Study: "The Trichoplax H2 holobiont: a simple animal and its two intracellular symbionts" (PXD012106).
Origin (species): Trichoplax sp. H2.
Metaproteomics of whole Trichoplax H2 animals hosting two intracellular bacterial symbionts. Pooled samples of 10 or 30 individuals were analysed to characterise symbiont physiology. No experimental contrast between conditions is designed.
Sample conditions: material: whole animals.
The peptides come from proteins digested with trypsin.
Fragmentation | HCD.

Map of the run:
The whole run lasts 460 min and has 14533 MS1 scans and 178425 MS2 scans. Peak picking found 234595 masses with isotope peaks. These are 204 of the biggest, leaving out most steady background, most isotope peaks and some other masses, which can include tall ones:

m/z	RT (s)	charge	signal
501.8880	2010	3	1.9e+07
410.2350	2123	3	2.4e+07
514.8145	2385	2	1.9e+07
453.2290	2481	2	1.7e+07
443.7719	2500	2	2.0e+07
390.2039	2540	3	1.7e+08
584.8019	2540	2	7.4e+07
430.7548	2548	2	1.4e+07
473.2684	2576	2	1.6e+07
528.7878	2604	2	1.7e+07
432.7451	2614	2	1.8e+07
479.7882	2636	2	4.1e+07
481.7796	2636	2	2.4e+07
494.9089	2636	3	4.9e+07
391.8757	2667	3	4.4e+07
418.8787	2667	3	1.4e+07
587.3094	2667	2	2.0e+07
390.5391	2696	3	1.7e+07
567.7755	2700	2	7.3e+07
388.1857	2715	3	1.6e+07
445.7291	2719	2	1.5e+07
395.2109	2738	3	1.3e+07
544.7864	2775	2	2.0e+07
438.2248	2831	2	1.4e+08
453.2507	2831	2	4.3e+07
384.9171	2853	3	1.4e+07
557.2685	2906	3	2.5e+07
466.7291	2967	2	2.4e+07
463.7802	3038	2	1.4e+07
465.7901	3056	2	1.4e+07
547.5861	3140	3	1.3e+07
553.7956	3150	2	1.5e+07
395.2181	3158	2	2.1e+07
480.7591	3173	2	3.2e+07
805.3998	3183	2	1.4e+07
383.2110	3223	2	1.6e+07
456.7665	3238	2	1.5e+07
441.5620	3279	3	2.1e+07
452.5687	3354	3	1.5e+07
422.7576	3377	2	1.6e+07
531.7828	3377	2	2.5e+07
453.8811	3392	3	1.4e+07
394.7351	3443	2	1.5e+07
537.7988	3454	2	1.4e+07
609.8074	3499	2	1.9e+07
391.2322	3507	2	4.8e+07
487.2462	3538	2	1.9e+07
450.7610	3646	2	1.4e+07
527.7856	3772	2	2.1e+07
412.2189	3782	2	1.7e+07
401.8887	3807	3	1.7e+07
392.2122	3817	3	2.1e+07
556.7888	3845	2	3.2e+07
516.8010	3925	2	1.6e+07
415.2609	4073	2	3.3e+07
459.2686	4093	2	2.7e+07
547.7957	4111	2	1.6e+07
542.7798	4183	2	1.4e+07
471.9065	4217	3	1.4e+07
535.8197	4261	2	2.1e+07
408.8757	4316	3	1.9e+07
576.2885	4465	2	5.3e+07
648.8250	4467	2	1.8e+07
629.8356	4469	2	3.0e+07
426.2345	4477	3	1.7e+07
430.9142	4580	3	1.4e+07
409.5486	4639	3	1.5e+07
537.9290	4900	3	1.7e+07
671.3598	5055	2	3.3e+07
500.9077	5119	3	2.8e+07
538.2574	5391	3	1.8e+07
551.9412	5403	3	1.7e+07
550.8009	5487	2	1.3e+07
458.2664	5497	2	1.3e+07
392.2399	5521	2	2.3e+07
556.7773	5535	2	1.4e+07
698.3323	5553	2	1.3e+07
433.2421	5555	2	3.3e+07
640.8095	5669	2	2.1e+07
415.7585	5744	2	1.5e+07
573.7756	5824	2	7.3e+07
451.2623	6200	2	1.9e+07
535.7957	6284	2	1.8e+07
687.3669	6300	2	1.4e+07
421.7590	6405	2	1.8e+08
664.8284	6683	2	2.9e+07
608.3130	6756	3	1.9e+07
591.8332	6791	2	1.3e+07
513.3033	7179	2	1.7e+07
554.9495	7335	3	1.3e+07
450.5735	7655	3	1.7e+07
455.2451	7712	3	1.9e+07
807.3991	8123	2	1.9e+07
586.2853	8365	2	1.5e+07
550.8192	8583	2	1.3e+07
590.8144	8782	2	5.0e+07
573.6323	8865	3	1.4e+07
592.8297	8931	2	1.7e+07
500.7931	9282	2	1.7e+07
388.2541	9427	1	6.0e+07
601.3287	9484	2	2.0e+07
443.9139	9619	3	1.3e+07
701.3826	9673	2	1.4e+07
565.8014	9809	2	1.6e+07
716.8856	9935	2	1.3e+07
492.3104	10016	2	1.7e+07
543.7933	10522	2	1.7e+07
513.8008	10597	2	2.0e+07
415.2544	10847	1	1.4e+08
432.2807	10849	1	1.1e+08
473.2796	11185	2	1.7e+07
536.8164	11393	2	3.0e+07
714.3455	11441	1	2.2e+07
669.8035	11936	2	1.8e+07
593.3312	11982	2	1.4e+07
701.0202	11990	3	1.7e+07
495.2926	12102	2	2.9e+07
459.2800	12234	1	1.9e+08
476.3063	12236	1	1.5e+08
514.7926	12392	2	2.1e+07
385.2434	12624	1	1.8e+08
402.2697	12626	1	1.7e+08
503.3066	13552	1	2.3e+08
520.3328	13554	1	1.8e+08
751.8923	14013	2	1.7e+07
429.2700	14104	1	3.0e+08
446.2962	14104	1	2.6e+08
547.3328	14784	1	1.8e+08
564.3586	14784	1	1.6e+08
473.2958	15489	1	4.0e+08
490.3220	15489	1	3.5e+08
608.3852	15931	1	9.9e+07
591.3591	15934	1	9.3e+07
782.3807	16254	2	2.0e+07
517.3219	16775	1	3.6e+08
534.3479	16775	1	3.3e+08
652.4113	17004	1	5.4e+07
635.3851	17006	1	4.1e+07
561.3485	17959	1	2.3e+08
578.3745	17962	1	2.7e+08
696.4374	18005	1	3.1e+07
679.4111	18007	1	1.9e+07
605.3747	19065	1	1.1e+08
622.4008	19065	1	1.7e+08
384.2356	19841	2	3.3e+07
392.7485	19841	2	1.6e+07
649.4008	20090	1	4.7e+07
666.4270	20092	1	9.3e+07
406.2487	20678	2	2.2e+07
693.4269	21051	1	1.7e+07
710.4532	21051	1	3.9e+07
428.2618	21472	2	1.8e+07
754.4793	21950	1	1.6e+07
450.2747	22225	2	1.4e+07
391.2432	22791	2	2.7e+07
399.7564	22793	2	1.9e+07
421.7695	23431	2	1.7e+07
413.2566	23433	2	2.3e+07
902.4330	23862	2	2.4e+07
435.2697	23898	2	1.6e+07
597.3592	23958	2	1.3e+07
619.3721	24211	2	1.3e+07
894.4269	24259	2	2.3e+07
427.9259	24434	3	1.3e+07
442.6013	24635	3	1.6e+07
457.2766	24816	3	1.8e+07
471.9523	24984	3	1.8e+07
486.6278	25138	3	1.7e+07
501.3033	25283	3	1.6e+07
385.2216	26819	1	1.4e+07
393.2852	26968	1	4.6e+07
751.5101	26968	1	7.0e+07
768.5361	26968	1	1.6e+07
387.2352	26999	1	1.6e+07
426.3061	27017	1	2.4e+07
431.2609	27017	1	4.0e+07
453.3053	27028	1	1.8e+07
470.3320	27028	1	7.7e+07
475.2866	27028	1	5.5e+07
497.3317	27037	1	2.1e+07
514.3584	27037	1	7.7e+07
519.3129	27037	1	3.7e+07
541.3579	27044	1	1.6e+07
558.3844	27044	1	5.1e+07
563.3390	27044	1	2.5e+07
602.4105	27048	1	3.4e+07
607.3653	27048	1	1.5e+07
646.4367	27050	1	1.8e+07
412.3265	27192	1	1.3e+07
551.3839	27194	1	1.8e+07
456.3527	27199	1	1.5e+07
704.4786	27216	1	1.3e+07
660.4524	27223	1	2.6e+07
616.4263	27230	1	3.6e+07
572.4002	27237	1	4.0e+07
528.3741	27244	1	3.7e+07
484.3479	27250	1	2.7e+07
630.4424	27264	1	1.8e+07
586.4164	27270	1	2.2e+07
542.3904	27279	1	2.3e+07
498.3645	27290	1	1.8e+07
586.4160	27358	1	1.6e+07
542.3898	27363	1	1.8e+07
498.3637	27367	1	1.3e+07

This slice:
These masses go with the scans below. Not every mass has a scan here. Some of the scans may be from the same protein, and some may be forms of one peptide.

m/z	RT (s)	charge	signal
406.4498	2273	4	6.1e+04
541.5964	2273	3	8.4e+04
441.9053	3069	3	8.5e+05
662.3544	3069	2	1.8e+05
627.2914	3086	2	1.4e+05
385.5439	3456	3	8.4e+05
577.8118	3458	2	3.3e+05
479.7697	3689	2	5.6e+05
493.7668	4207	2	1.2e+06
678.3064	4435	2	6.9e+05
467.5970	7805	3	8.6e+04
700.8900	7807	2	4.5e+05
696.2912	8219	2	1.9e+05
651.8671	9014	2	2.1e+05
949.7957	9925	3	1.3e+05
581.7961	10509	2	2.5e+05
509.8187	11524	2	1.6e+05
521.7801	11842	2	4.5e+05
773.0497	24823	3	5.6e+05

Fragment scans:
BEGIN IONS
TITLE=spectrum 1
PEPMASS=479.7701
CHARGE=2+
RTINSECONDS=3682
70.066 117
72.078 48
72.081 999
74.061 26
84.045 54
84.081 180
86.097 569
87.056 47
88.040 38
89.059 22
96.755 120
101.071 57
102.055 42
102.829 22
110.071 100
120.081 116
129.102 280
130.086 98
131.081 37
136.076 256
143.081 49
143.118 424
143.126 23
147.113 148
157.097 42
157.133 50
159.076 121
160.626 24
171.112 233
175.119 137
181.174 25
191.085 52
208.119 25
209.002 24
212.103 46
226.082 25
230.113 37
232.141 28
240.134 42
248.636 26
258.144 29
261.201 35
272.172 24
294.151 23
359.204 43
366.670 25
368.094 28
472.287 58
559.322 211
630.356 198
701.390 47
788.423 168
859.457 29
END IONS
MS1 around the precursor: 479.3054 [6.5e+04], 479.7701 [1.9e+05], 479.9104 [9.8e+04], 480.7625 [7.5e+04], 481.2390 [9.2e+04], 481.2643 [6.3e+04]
First choice: VASAASISPR (prob. 99%)
Protein: Dynein light intermediate chain (TRIADDRAFT_52490, B3RIQ6, Trichoplax adhaerens)
Interpreted peaks:
72.081	imm. V
86.097	imm. L/I
143.118	a2
171.112	b2
559.322	y5
630.356	y6
788.423	y8
175.119	y1
159.076	internal-AS
70.066	imm. P
472.287	y4
143.081	internal-AA
701.390	y7
212.103	internal-ASA-H2O
359.204	y3
240.134	b3-H2O
131.081	internal-AS-CO
230.113	internal-ASA
859.457	y9
258.144	b3
272.172	y2

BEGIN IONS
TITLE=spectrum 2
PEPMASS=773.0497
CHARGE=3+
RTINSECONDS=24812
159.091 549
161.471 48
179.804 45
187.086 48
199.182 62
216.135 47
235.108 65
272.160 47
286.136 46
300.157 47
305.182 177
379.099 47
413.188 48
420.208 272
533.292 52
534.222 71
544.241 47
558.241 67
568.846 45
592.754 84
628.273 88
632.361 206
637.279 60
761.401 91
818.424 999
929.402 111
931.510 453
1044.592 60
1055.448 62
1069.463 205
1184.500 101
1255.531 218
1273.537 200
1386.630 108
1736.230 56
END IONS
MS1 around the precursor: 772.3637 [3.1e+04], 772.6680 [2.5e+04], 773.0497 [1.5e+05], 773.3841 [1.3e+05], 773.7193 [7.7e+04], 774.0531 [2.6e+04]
First choice: SFAEHEDLWSAILGEVLDASK (prob. 99%)
Protein: Dynein light intermediate chain (TRIADDRAFT_52490, B3RIQ6, Trichoplax adhaerens)
Interpreted peaks:
818.424	y8
159.091	imm. W
931.510	y9
420.208	y4
1255.531	b11-H2O
632.361	y6
1273.537	b11
305.182	y3
929.402	b8
1386.630	b12
1184.500	b10-H2O
761.401	y7
628.273	b11-H2O 2+
592.754	b10-H2O 2+
558.241	b9 2+
235.108	b2
637.279	b11 2+
1044.592	y10
533.292	y5
216.135	y2-H2O
272.160	internal-SAI
544.241	internal-EDLW
300.157	internal-LGE

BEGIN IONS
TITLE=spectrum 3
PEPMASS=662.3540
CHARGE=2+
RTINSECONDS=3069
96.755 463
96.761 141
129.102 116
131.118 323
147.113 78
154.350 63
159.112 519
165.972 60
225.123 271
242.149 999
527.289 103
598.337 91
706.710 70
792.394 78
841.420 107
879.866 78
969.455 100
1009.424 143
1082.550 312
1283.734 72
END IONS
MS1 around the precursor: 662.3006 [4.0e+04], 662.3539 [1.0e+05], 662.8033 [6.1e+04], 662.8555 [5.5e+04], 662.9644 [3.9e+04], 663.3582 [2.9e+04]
First choice: IQLQNEAHTAAK (prob. 90%)
Protein: Syntaxin-binding protein 4 (TRIADDRAFT_64242, B3S767, Trichoplax adhaerens)
Interpreted peaks:
242.149	b2
1082.550	y10
225.123	b2-NH3
129.102	y1-H2O
841.420	y8
527.289	y5
598.337	y6
147.113	y1

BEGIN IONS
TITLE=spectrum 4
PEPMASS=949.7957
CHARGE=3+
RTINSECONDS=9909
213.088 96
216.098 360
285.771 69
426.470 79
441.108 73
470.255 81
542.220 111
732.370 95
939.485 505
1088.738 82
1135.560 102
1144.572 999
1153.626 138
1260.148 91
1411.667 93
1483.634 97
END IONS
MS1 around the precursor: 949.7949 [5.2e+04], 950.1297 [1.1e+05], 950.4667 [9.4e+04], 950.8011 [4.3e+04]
First choice: NTNTEPELDRSPQPDLTPSPTSPPTR (prob. 60%)
Protein: Syntaxin-binding protein 4 (TRIADDRAFT_64242, B3S767, Trichoplax adhaerens), if the peptide is right
Interpreted peaks:
1144.572	y21 2+
939.485	y9
216.098	b2
1153.626	y11
542.220	b5-H2O
1135.560	y21-H2O 2+
213.088	internal-PD
470.255	y9 2+

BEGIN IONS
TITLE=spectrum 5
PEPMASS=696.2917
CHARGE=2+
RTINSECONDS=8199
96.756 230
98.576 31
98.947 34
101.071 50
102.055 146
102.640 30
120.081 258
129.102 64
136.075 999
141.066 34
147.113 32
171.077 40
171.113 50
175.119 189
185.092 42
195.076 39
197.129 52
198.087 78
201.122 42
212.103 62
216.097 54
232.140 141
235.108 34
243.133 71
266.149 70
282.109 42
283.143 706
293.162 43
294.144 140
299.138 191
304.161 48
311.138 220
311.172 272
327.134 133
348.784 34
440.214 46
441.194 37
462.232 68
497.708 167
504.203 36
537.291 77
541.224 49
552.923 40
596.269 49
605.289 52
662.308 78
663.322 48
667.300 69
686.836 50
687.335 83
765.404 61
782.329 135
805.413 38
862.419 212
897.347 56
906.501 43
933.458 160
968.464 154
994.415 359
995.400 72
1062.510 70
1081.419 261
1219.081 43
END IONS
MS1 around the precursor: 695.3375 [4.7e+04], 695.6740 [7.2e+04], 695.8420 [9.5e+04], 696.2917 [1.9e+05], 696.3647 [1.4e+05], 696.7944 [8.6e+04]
First choice: YFSPDDAYEER (prob. 99%)
Protein: Dynein light intermediate chain (TRIADDRAFT_52490, B3RIQ6, Trichoplax adhaerens)
Interpreted peaks:
136.075	imm. Y
283.143	a2
994.415	y8
120.081	imm. F
311.138	b2
175.119	y1
497.708	y8 2+
102.055	imm. E
782.329	y6
667.300	y5
897.347	y7
596.269	y4
541.224	y9 2+
304.161	y2
185.092	internal-SP
235.108	internal-FS
Probably mixed in: QSLEASLAETEGR/2 at m/z 695.84, with b2 216.097, y2 232.140, y4 462.232, y6 662.308, y8 862.419, y9 933.458, y10 1062.510

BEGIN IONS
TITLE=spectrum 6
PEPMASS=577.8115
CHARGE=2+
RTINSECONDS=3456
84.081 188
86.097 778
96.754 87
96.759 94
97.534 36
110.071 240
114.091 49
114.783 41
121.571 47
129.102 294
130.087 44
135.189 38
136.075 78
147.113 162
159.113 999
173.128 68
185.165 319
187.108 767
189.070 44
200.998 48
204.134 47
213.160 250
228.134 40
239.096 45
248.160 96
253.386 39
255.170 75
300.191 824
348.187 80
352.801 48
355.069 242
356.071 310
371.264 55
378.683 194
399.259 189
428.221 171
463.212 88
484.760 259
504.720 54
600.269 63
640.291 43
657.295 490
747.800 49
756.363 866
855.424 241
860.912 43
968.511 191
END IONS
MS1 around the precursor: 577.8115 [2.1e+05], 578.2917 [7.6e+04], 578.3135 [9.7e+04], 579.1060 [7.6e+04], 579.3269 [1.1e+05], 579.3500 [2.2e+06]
First choice: SVLVVGHDGSGK (prob. 99%)
Protein: Dynein light intermediate chain (TRIADDRAFT_52490, B3RIQ6, Trichoplax adhaerens)
Interpreted peaks:
159.113	a2
756.363	y8
300.191	b3
86.097	imm. L/I
187.108	b2
657.295	y7
185.165	internal-VL-CO
129.102	y1-H2O
484.760	y10 2+
213.160	internal-VL
855.424	y9
110.071	imm. H
378.683	y8 2+
968.511	y10
399.259	b4
84.081	imm. K-NH3
428.221	y9 2+
147.113	y1
463.212	y5
348.187	y4
600.269	y6
371.264	a4
204.134	y2
130.087	y1-NH3

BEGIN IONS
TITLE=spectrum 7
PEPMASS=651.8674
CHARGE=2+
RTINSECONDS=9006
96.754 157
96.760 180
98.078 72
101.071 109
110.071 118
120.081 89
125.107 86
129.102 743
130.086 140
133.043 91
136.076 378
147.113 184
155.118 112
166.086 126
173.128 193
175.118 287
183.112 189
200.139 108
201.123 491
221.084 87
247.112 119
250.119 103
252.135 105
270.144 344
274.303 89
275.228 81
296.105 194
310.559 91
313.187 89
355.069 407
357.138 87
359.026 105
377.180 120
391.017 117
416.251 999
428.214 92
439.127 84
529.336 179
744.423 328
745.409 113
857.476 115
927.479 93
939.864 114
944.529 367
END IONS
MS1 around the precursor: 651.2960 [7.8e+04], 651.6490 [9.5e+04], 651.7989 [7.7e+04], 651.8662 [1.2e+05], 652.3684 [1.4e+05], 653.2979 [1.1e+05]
First choice: LSSASLSQLPTAK (prob. 99%)
Protein: Syntaxin-binding protein 4 (TRIADDRAFT_64242, B3S767, Trichoplax adhaerens)
Interpreted peaks:
416.251	y4
129.102	y1-H2O
201.123	b2
270.144	b3-H2O
744.423	y7
173.128	a2
183.112	b2-H2O
147.113	y1
529.336	y5
130.086	y1-NH3
101.071	imm. Q
200.139	y2-H2O
428.214	b5-H2O

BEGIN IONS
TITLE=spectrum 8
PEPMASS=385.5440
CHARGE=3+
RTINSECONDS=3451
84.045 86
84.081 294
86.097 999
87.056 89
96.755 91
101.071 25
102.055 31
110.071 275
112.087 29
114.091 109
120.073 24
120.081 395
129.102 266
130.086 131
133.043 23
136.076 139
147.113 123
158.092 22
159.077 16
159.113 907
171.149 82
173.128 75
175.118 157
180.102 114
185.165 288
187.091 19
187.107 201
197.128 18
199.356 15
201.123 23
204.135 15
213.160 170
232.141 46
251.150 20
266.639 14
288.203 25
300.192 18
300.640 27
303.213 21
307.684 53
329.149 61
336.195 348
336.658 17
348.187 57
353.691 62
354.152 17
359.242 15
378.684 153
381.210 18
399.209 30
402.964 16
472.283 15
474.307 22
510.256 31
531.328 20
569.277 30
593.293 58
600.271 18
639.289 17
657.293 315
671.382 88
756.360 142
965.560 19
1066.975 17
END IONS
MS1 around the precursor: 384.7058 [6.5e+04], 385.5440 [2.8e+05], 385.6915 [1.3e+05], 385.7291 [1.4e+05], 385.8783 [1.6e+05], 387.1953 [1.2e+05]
Same neutral mass as scan 6, in a different charge state and at about the same time. The peaks in common include that scan's b3, y1, y2, y4, y6, y7, y8 and y8 2+.
First choice: SVLVVGHDGSGK (prob. 99%)
Protein: Dynein light intermediate chain (TRIADDRAFT_52490, B3RIQ6, Trichoplax adhaerens)
Interpreted peaks:
86.097	imm. L/I
159.113	a2
657.293	y7
84.081	imm. K-NH3
185.165	internal-VL-CO
110.071	imm. H
129.102	y1-H2O
187.107	b2
213.160	internal-VL
378.684	y8 2+
756.360	y8
130.086	y1-NH3
147.113	y1
329.149	y7 2+
348.187	y4
300.640	y6 2+
300.192	b3
600.271	y6
639.289	y7-H2O
204.135	y2

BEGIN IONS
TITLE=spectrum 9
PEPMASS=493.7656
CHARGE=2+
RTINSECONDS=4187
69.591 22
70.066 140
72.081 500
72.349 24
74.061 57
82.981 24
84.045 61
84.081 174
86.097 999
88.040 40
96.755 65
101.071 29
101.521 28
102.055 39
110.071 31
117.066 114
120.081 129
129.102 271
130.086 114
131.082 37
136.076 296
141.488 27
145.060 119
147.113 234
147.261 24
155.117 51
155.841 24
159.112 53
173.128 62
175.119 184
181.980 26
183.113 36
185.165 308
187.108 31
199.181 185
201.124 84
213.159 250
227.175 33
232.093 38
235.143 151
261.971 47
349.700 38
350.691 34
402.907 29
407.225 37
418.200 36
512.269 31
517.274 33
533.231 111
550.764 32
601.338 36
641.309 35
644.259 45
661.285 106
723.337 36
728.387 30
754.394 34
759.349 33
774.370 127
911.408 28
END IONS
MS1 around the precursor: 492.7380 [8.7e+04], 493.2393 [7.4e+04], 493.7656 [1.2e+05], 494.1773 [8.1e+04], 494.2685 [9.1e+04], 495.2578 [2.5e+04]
First choice: VLLQDNER (prob. 80%)
Protein: Syntaxin-binding protein 4 (TRIADDRAFT_64242, B3S767, Trichoplax adhaerens), if the peptide is right
Interpreted peaks:
86.097	imm. L/I
72.081	imm. V
185.165	a2
213.159	b2
199.181	internal-LL-CO
175.119	y1
774.370	y6
533.231	y4
661.285	y5
84.045	imm. E-H2O
644.259	y5-NH3
88.040	imm. D
102.055	imm. E
418.200	y3
227.175	internal-LL
101.071	imm. Q

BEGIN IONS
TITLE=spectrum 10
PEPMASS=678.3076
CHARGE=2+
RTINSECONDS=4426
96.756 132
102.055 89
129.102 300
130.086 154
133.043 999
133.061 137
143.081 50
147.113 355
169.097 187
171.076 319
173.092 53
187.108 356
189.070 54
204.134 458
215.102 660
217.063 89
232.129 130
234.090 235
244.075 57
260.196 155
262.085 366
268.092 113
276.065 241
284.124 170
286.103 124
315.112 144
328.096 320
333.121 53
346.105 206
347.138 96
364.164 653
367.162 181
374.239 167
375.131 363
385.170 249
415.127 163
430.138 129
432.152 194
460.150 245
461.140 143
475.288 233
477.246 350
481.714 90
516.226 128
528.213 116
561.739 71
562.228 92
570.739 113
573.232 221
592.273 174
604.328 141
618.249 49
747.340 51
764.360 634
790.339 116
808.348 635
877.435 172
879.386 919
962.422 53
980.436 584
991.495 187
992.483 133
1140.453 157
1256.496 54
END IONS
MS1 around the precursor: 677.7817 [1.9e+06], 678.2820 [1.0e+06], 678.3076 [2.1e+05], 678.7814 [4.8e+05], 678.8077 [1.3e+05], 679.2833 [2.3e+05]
First choice: ESM[+15.9949]NIC[+57.0215]ETNLK isolated at M+1 (prob. 90%)
Protein: MAGUK p55 subfamily member 2 (TRIADDRAFT_63748, B3RRY4, Trichoplax adhaerens)
Interpreted peaks:
133.043	imm. C(cam)
764.360	y6
147.113	y1
129.102	y1-H2O
460.150	b4-H2O
475.288	y4
573.232	b5-H2O
346.105	b3-H2O
991.495	y8
877.435	y7
374.239	y3
260.196	y2
130.086	y1-NH3
604.328	y5
102.055	a1
Probably mixed in: VDC[+57.0215]TAESDLC[+57.0215]GK/2 at m/z 677.78, with y2 204.134, b2 215.102, y3 364.164, b3 375.131, y4 477.246, y5 592.273, y7 808.348, y8 879.386, y9 980.436

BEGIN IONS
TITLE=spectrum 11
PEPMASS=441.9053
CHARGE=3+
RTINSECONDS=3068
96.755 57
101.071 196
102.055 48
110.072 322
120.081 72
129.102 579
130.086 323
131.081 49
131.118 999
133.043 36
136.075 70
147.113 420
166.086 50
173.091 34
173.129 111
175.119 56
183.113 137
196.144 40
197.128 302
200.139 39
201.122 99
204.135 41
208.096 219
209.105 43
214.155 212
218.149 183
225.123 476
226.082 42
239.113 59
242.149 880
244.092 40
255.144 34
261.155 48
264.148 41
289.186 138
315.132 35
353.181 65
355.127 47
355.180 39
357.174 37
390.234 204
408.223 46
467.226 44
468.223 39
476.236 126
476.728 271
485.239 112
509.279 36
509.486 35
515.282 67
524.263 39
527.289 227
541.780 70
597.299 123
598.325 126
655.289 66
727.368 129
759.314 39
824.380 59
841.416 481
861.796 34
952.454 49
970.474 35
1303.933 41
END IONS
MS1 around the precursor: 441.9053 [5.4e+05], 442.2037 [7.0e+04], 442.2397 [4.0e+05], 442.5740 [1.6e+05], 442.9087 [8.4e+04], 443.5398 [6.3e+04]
Same neutral mass as scan 3, at another charge and at about the same time. Recurring here: scan 3's b2, y1, y5, y6 and y8.
First choice: IQLQNEAHTAAK (prob. 99%)
Protein: Syntaxin-binding protein 4 (TRIADDRAFT_64242, B3S767, Trichoplax adhaerens)
Interpreted peaks:
242.149	b2
129.102	y1-H2O
841.416	y8
225.123	b2-NH3
147.113	y1
130.086	y1-NH3
110.072	imm. H
476.728	y9-NH3 2+
527.289	y5
214.155	a2
390.234	y4
101.071	imm. Q
218.149	y2
289.186	y3
727.368	y7
476.236	y9-H2O 2+
598.325	y6
597.299	y11-NH3 2+
485.239	y9 2+
201.122	y2-NH3
541.780	y10 2+
824.380	y8-NH3
239.113	internal-HT
952.454	y9-NH3
102.055	imm. E
209.105	internal-AH
226.082	internal-NE-H2O
264.148	y5 2+
244.092	internal-NE
200.139	y2-H2O
355.180	y7-H2O 2+
509.279	y5-H2O
173.091	internal-TA
255.144	y5-H2O 2+

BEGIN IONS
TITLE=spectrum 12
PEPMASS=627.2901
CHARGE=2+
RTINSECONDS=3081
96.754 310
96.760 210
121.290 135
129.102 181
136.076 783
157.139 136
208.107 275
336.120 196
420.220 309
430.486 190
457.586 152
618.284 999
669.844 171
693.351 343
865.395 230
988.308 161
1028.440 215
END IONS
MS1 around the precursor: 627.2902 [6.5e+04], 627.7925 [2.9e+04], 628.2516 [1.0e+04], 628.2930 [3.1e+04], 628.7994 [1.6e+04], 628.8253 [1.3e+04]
First choice: QPYGDSSVASSR (prob. 80%)
Protein: Syntaxin-binding protein 4 (TRIADDRAFT_64242, B3S767, Trichoplax adhaerens), if the peptide is right
Interpreted peaks:
618.284	precursor-H2O 2+
136.076	imm. Y
693.351	y7
420.220	y4
208.107	b2-H2O
865.395	y9
336.120	internal-YGD

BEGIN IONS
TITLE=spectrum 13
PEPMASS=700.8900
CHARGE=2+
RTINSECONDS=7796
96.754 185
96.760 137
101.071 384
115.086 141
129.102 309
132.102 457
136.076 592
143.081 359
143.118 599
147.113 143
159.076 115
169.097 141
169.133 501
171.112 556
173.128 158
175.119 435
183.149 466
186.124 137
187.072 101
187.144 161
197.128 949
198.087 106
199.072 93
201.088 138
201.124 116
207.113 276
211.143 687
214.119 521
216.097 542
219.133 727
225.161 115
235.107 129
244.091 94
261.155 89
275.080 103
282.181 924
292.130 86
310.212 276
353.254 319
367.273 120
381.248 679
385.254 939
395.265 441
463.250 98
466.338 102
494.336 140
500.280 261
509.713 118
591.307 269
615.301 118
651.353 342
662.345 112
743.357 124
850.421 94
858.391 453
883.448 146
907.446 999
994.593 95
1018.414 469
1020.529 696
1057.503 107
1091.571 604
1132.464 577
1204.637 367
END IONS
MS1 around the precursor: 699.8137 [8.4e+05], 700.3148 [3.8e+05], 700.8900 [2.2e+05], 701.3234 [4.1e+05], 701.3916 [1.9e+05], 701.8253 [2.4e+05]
First choice: VPLAIGSTAGATTNK (prob. 99%)
Protein: Dynein light intermediate chain (TRIADDRAFT_52490, B3RIQ6, Trichoplax adhaerens)
Interpreted peaks:
907.446	y10
197.128	b2
282.181	internal-PLA
1020.529	y11
381.248	b4
1091.571	y12
169.133	a2
395.265	internal-PLAI
651.353	y14 2+
353.254	a4
129.102	y1-H2O
310.212	b3
591.307	y6
147.113	y1
494.336	b5
662.345	y7
466.338	a5
463.250	y4
850.421	y9
261.155	y2

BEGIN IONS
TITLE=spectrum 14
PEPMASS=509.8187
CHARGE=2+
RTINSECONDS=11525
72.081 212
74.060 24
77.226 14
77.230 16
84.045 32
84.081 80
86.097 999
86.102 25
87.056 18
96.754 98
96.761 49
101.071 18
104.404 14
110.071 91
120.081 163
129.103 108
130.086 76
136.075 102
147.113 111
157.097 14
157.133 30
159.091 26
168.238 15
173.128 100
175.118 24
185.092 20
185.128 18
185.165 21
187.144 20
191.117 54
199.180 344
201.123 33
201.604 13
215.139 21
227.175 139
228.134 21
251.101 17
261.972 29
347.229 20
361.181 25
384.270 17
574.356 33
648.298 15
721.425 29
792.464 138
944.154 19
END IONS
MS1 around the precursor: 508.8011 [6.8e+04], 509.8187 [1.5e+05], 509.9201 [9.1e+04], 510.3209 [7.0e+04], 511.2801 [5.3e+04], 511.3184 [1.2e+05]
First choice: LLAFVQTVK (prob. 99%)
Protein: Syntaxin-binding protein 4 (TRIADDRAFT_64242, B3S767, Trichoplax adhaerens)
Interpreted peaks:
86.097	imm. L/I
199.180	a2
72.081	imm. V
120.081	imm. F
227.175	b2
792.464	y7
147.113	y1
129.103	y1-H2O
173.128	internal-TV-CO
84.081	imm. K-NH3
130.086	y1-NH3
574.356	y5
201.123	internal-TV
84.045	imm. Q-NH3
157.133	internal-LA-CO
721.425	y6
74.060	imm. T
228.134	internal-VQ
347.229	y3
101.071	imm. Q
185.128	internal-LA

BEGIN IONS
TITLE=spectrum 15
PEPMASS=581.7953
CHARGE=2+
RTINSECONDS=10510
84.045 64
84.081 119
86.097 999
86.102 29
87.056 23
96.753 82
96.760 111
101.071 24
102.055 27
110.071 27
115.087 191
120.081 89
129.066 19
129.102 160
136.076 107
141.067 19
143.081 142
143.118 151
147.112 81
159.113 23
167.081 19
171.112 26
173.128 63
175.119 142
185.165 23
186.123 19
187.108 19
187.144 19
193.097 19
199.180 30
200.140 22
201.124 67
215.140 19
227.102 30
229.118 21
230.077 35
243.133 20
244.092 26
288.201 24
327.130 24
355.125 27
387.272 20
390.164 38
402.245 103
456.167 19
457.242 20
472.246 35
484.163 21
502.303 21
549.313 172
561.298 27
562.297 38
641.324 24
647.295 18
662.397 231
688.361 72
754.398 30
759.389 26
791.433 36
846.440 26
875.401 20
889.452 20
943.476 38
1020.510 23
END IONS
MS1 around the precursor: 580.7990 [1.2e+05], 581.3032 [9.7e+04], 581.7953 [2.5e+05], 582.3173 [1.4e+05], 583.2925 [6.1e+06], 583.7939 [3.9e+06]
First choice: AADNELFNIR (prob. 99%)
Protein: Syntaxin-binding protein 4 (TRIADDRAFT_64242, B3S767, Trichoplax adhaerens)
Interpreted peaks:
86.097	imm. L/I
662.397	y5
115.087	a2
549.313	y4
143.081	b2
175.119	y1
402.245	y3
120.081	imm. F
84.045	imm. E-H2O
791.433	y6
230.077	internal-DN
102.055	imm. E
355.125	b4-NH3
244.092	internal-NE
288.201	y2
1020.510	y8
87.056	imm. N
484.163	b5-NH3
243.133	internal-EL
215.140	internal-EL-CO

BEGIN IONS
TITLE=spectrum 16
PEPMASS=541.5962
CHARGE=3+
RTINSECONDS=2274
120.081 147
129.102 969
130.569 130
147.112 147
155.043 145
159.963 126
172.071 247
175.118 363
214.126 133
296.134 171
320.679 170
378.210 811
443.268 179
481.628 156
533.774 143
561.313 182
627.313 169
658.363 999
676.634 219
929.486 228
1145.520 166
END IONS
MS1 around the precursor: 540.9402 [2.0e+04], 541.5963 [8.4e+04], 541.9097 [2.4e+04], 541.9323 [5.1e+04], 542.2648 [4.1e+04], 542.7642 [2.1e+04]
First choice: GNQAWHSSPPSGNKR (prob. 98%)
Protein: Syntaxin-binding protein 4 (TRIADDRAFT_64242, B3S767, Trichoplax adhaerens)
Interpreted peaks:
658.363	y6
378.210	y7 2+
175.118	y1
172.071	b2
929.486	y9
561.313	y5
320.679	y6-H2O 2+
155.043	b2-NH3
533.774	y10 2+

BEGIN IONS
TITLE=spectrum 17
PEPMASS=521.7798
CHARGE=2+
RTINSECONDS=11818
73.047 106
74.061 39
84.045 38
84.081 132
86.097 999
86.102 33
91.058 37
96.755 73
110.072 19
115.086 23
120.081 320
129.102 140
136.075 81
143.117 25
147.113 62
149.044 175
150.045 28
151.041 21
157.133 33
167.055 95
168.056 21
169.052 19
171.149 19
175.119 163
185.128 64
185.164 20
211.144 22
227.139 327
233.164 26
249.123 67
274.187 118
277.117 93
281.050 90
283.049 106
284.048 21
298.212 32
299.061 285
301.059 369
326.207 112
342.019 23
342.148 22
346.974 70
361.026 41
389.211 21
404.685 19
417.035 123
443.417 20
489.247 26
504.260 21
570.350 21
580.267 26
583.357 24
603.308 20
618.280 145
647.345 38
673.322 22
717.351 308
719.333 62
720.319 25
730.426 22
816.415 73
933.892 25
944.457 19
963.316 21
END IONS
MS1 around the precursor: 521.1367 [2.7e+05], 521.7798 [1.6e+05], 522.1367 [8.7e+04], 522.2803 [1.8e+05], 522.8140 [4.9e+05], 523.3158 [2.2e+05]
First choice: [+42.0106]-ALVVEQADR (prob. 99%)
Protein: Dynein light intermediate chain (TRIADDRAFT_52490, B3RIQ6, Trichoplax adhaerens)
Interpreted peaks:
86.097	imm. L/I
227.139	b2
717.351	y6
175.119	y1
618.280	y5
326.207	b3
816.415	y7
84.045	imm. E-H2O
298.212	a3

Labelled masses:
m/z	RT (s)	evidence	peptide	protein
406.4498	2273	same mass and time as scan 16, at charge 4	GNQAWHSSPPSGNKR	Syntaxin-binding protein 4 (B3S767)
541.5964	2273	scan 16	GNQAWHSSPPSGNKR	Syntaxin-binding protein 4 (B3S767)
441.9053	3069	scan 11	IQLQNEAHTAAK	Syntaxin-binding protein 4 (B3S767)
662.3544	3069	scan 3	IQLQNEAHTAAK	Syntaxin-binding protein 4 (B3S767)
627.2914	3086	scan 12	QPYGDSSVASSR (uncertain)	Syntaxin-binding protein 4 (B3S767), if the peptide is right
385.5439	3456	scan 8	SVLVVGHDGSGK	Dynein light intermediate chain (B3RIQ6)
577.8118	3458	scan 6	SVLVVGHDGSGK	Dynein light intermediate chain (B3RIQ6)
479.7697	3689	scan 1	VASAASISPR	Dynein light intermediate chain (B3RIQ6)
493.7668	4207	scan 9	VLLQDNER (uncertain)	Syntaxin-binding protein 4 (B3S767), if the peptide is right
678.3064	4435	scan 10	ESM[+15.9949]NIC[+57.0215]ETNLK isolated at M+1	MAGUK p55 subfamily member 2 (B3RRY4)
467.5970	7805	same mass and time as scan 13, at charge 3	VPLAIGSTAGATTNK	Dynein light intermediate chain (B3RIQ6)
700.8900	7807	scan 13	VPLAIGSTAGATTNK	Dynein light intermediate chain (B3RIQ6)
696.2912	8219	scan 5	YFSPDDAYEER	Dynein light intermediate chain (B3RIQ6)
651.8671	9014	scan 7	LSSASLSQLPTAK	Syntaxin-binding protein 4 (B3S767)
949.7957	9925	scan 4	NTNTEPELDRSPQPDLTPSPTSPPTR (uncertain)	Syntaxin-binding protein 4 (B3S767), if the peptide is right
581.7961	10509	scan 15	AADNELFNIR	Syntaxin-binding protein 4 (B3S767)
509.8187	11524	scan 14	LLAFVQTVK	Syntaxin-binding protein 4 (B3S767)
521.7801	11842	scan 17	[+42.0106]-ALVVEQADR	Dynein light intermediate chain (B3RIQ6)
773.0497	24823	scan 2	SFAEHEDLWSAILGEVLDASK	Dynein light intermediate chain (B3RIQ6)

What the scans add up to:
- Scans 1, 2, 5, 6, 8, 13 and 17: 6 peptides of Dynein light intermediate chain (TRIADDRAFT_52490, B3RIQ6, Trichoplax adhaerens). These scans cover residues 2-10, 13-33, 41-52, 259-269, 355-364 and 381-395 of its 503 residues.
- Scans 3, 7, 11, 14, 15 and 16: 5 peptides of Syntaxin-binding protein 4 (TRIADDRAFT_64242, B3S767, Trichoplax adhaerens). These scans cover residues 252-266, 702-714, 770-779, 796-807 and 870-878 of its 976 residues. Scans 4, 9 and 12 may belong here too.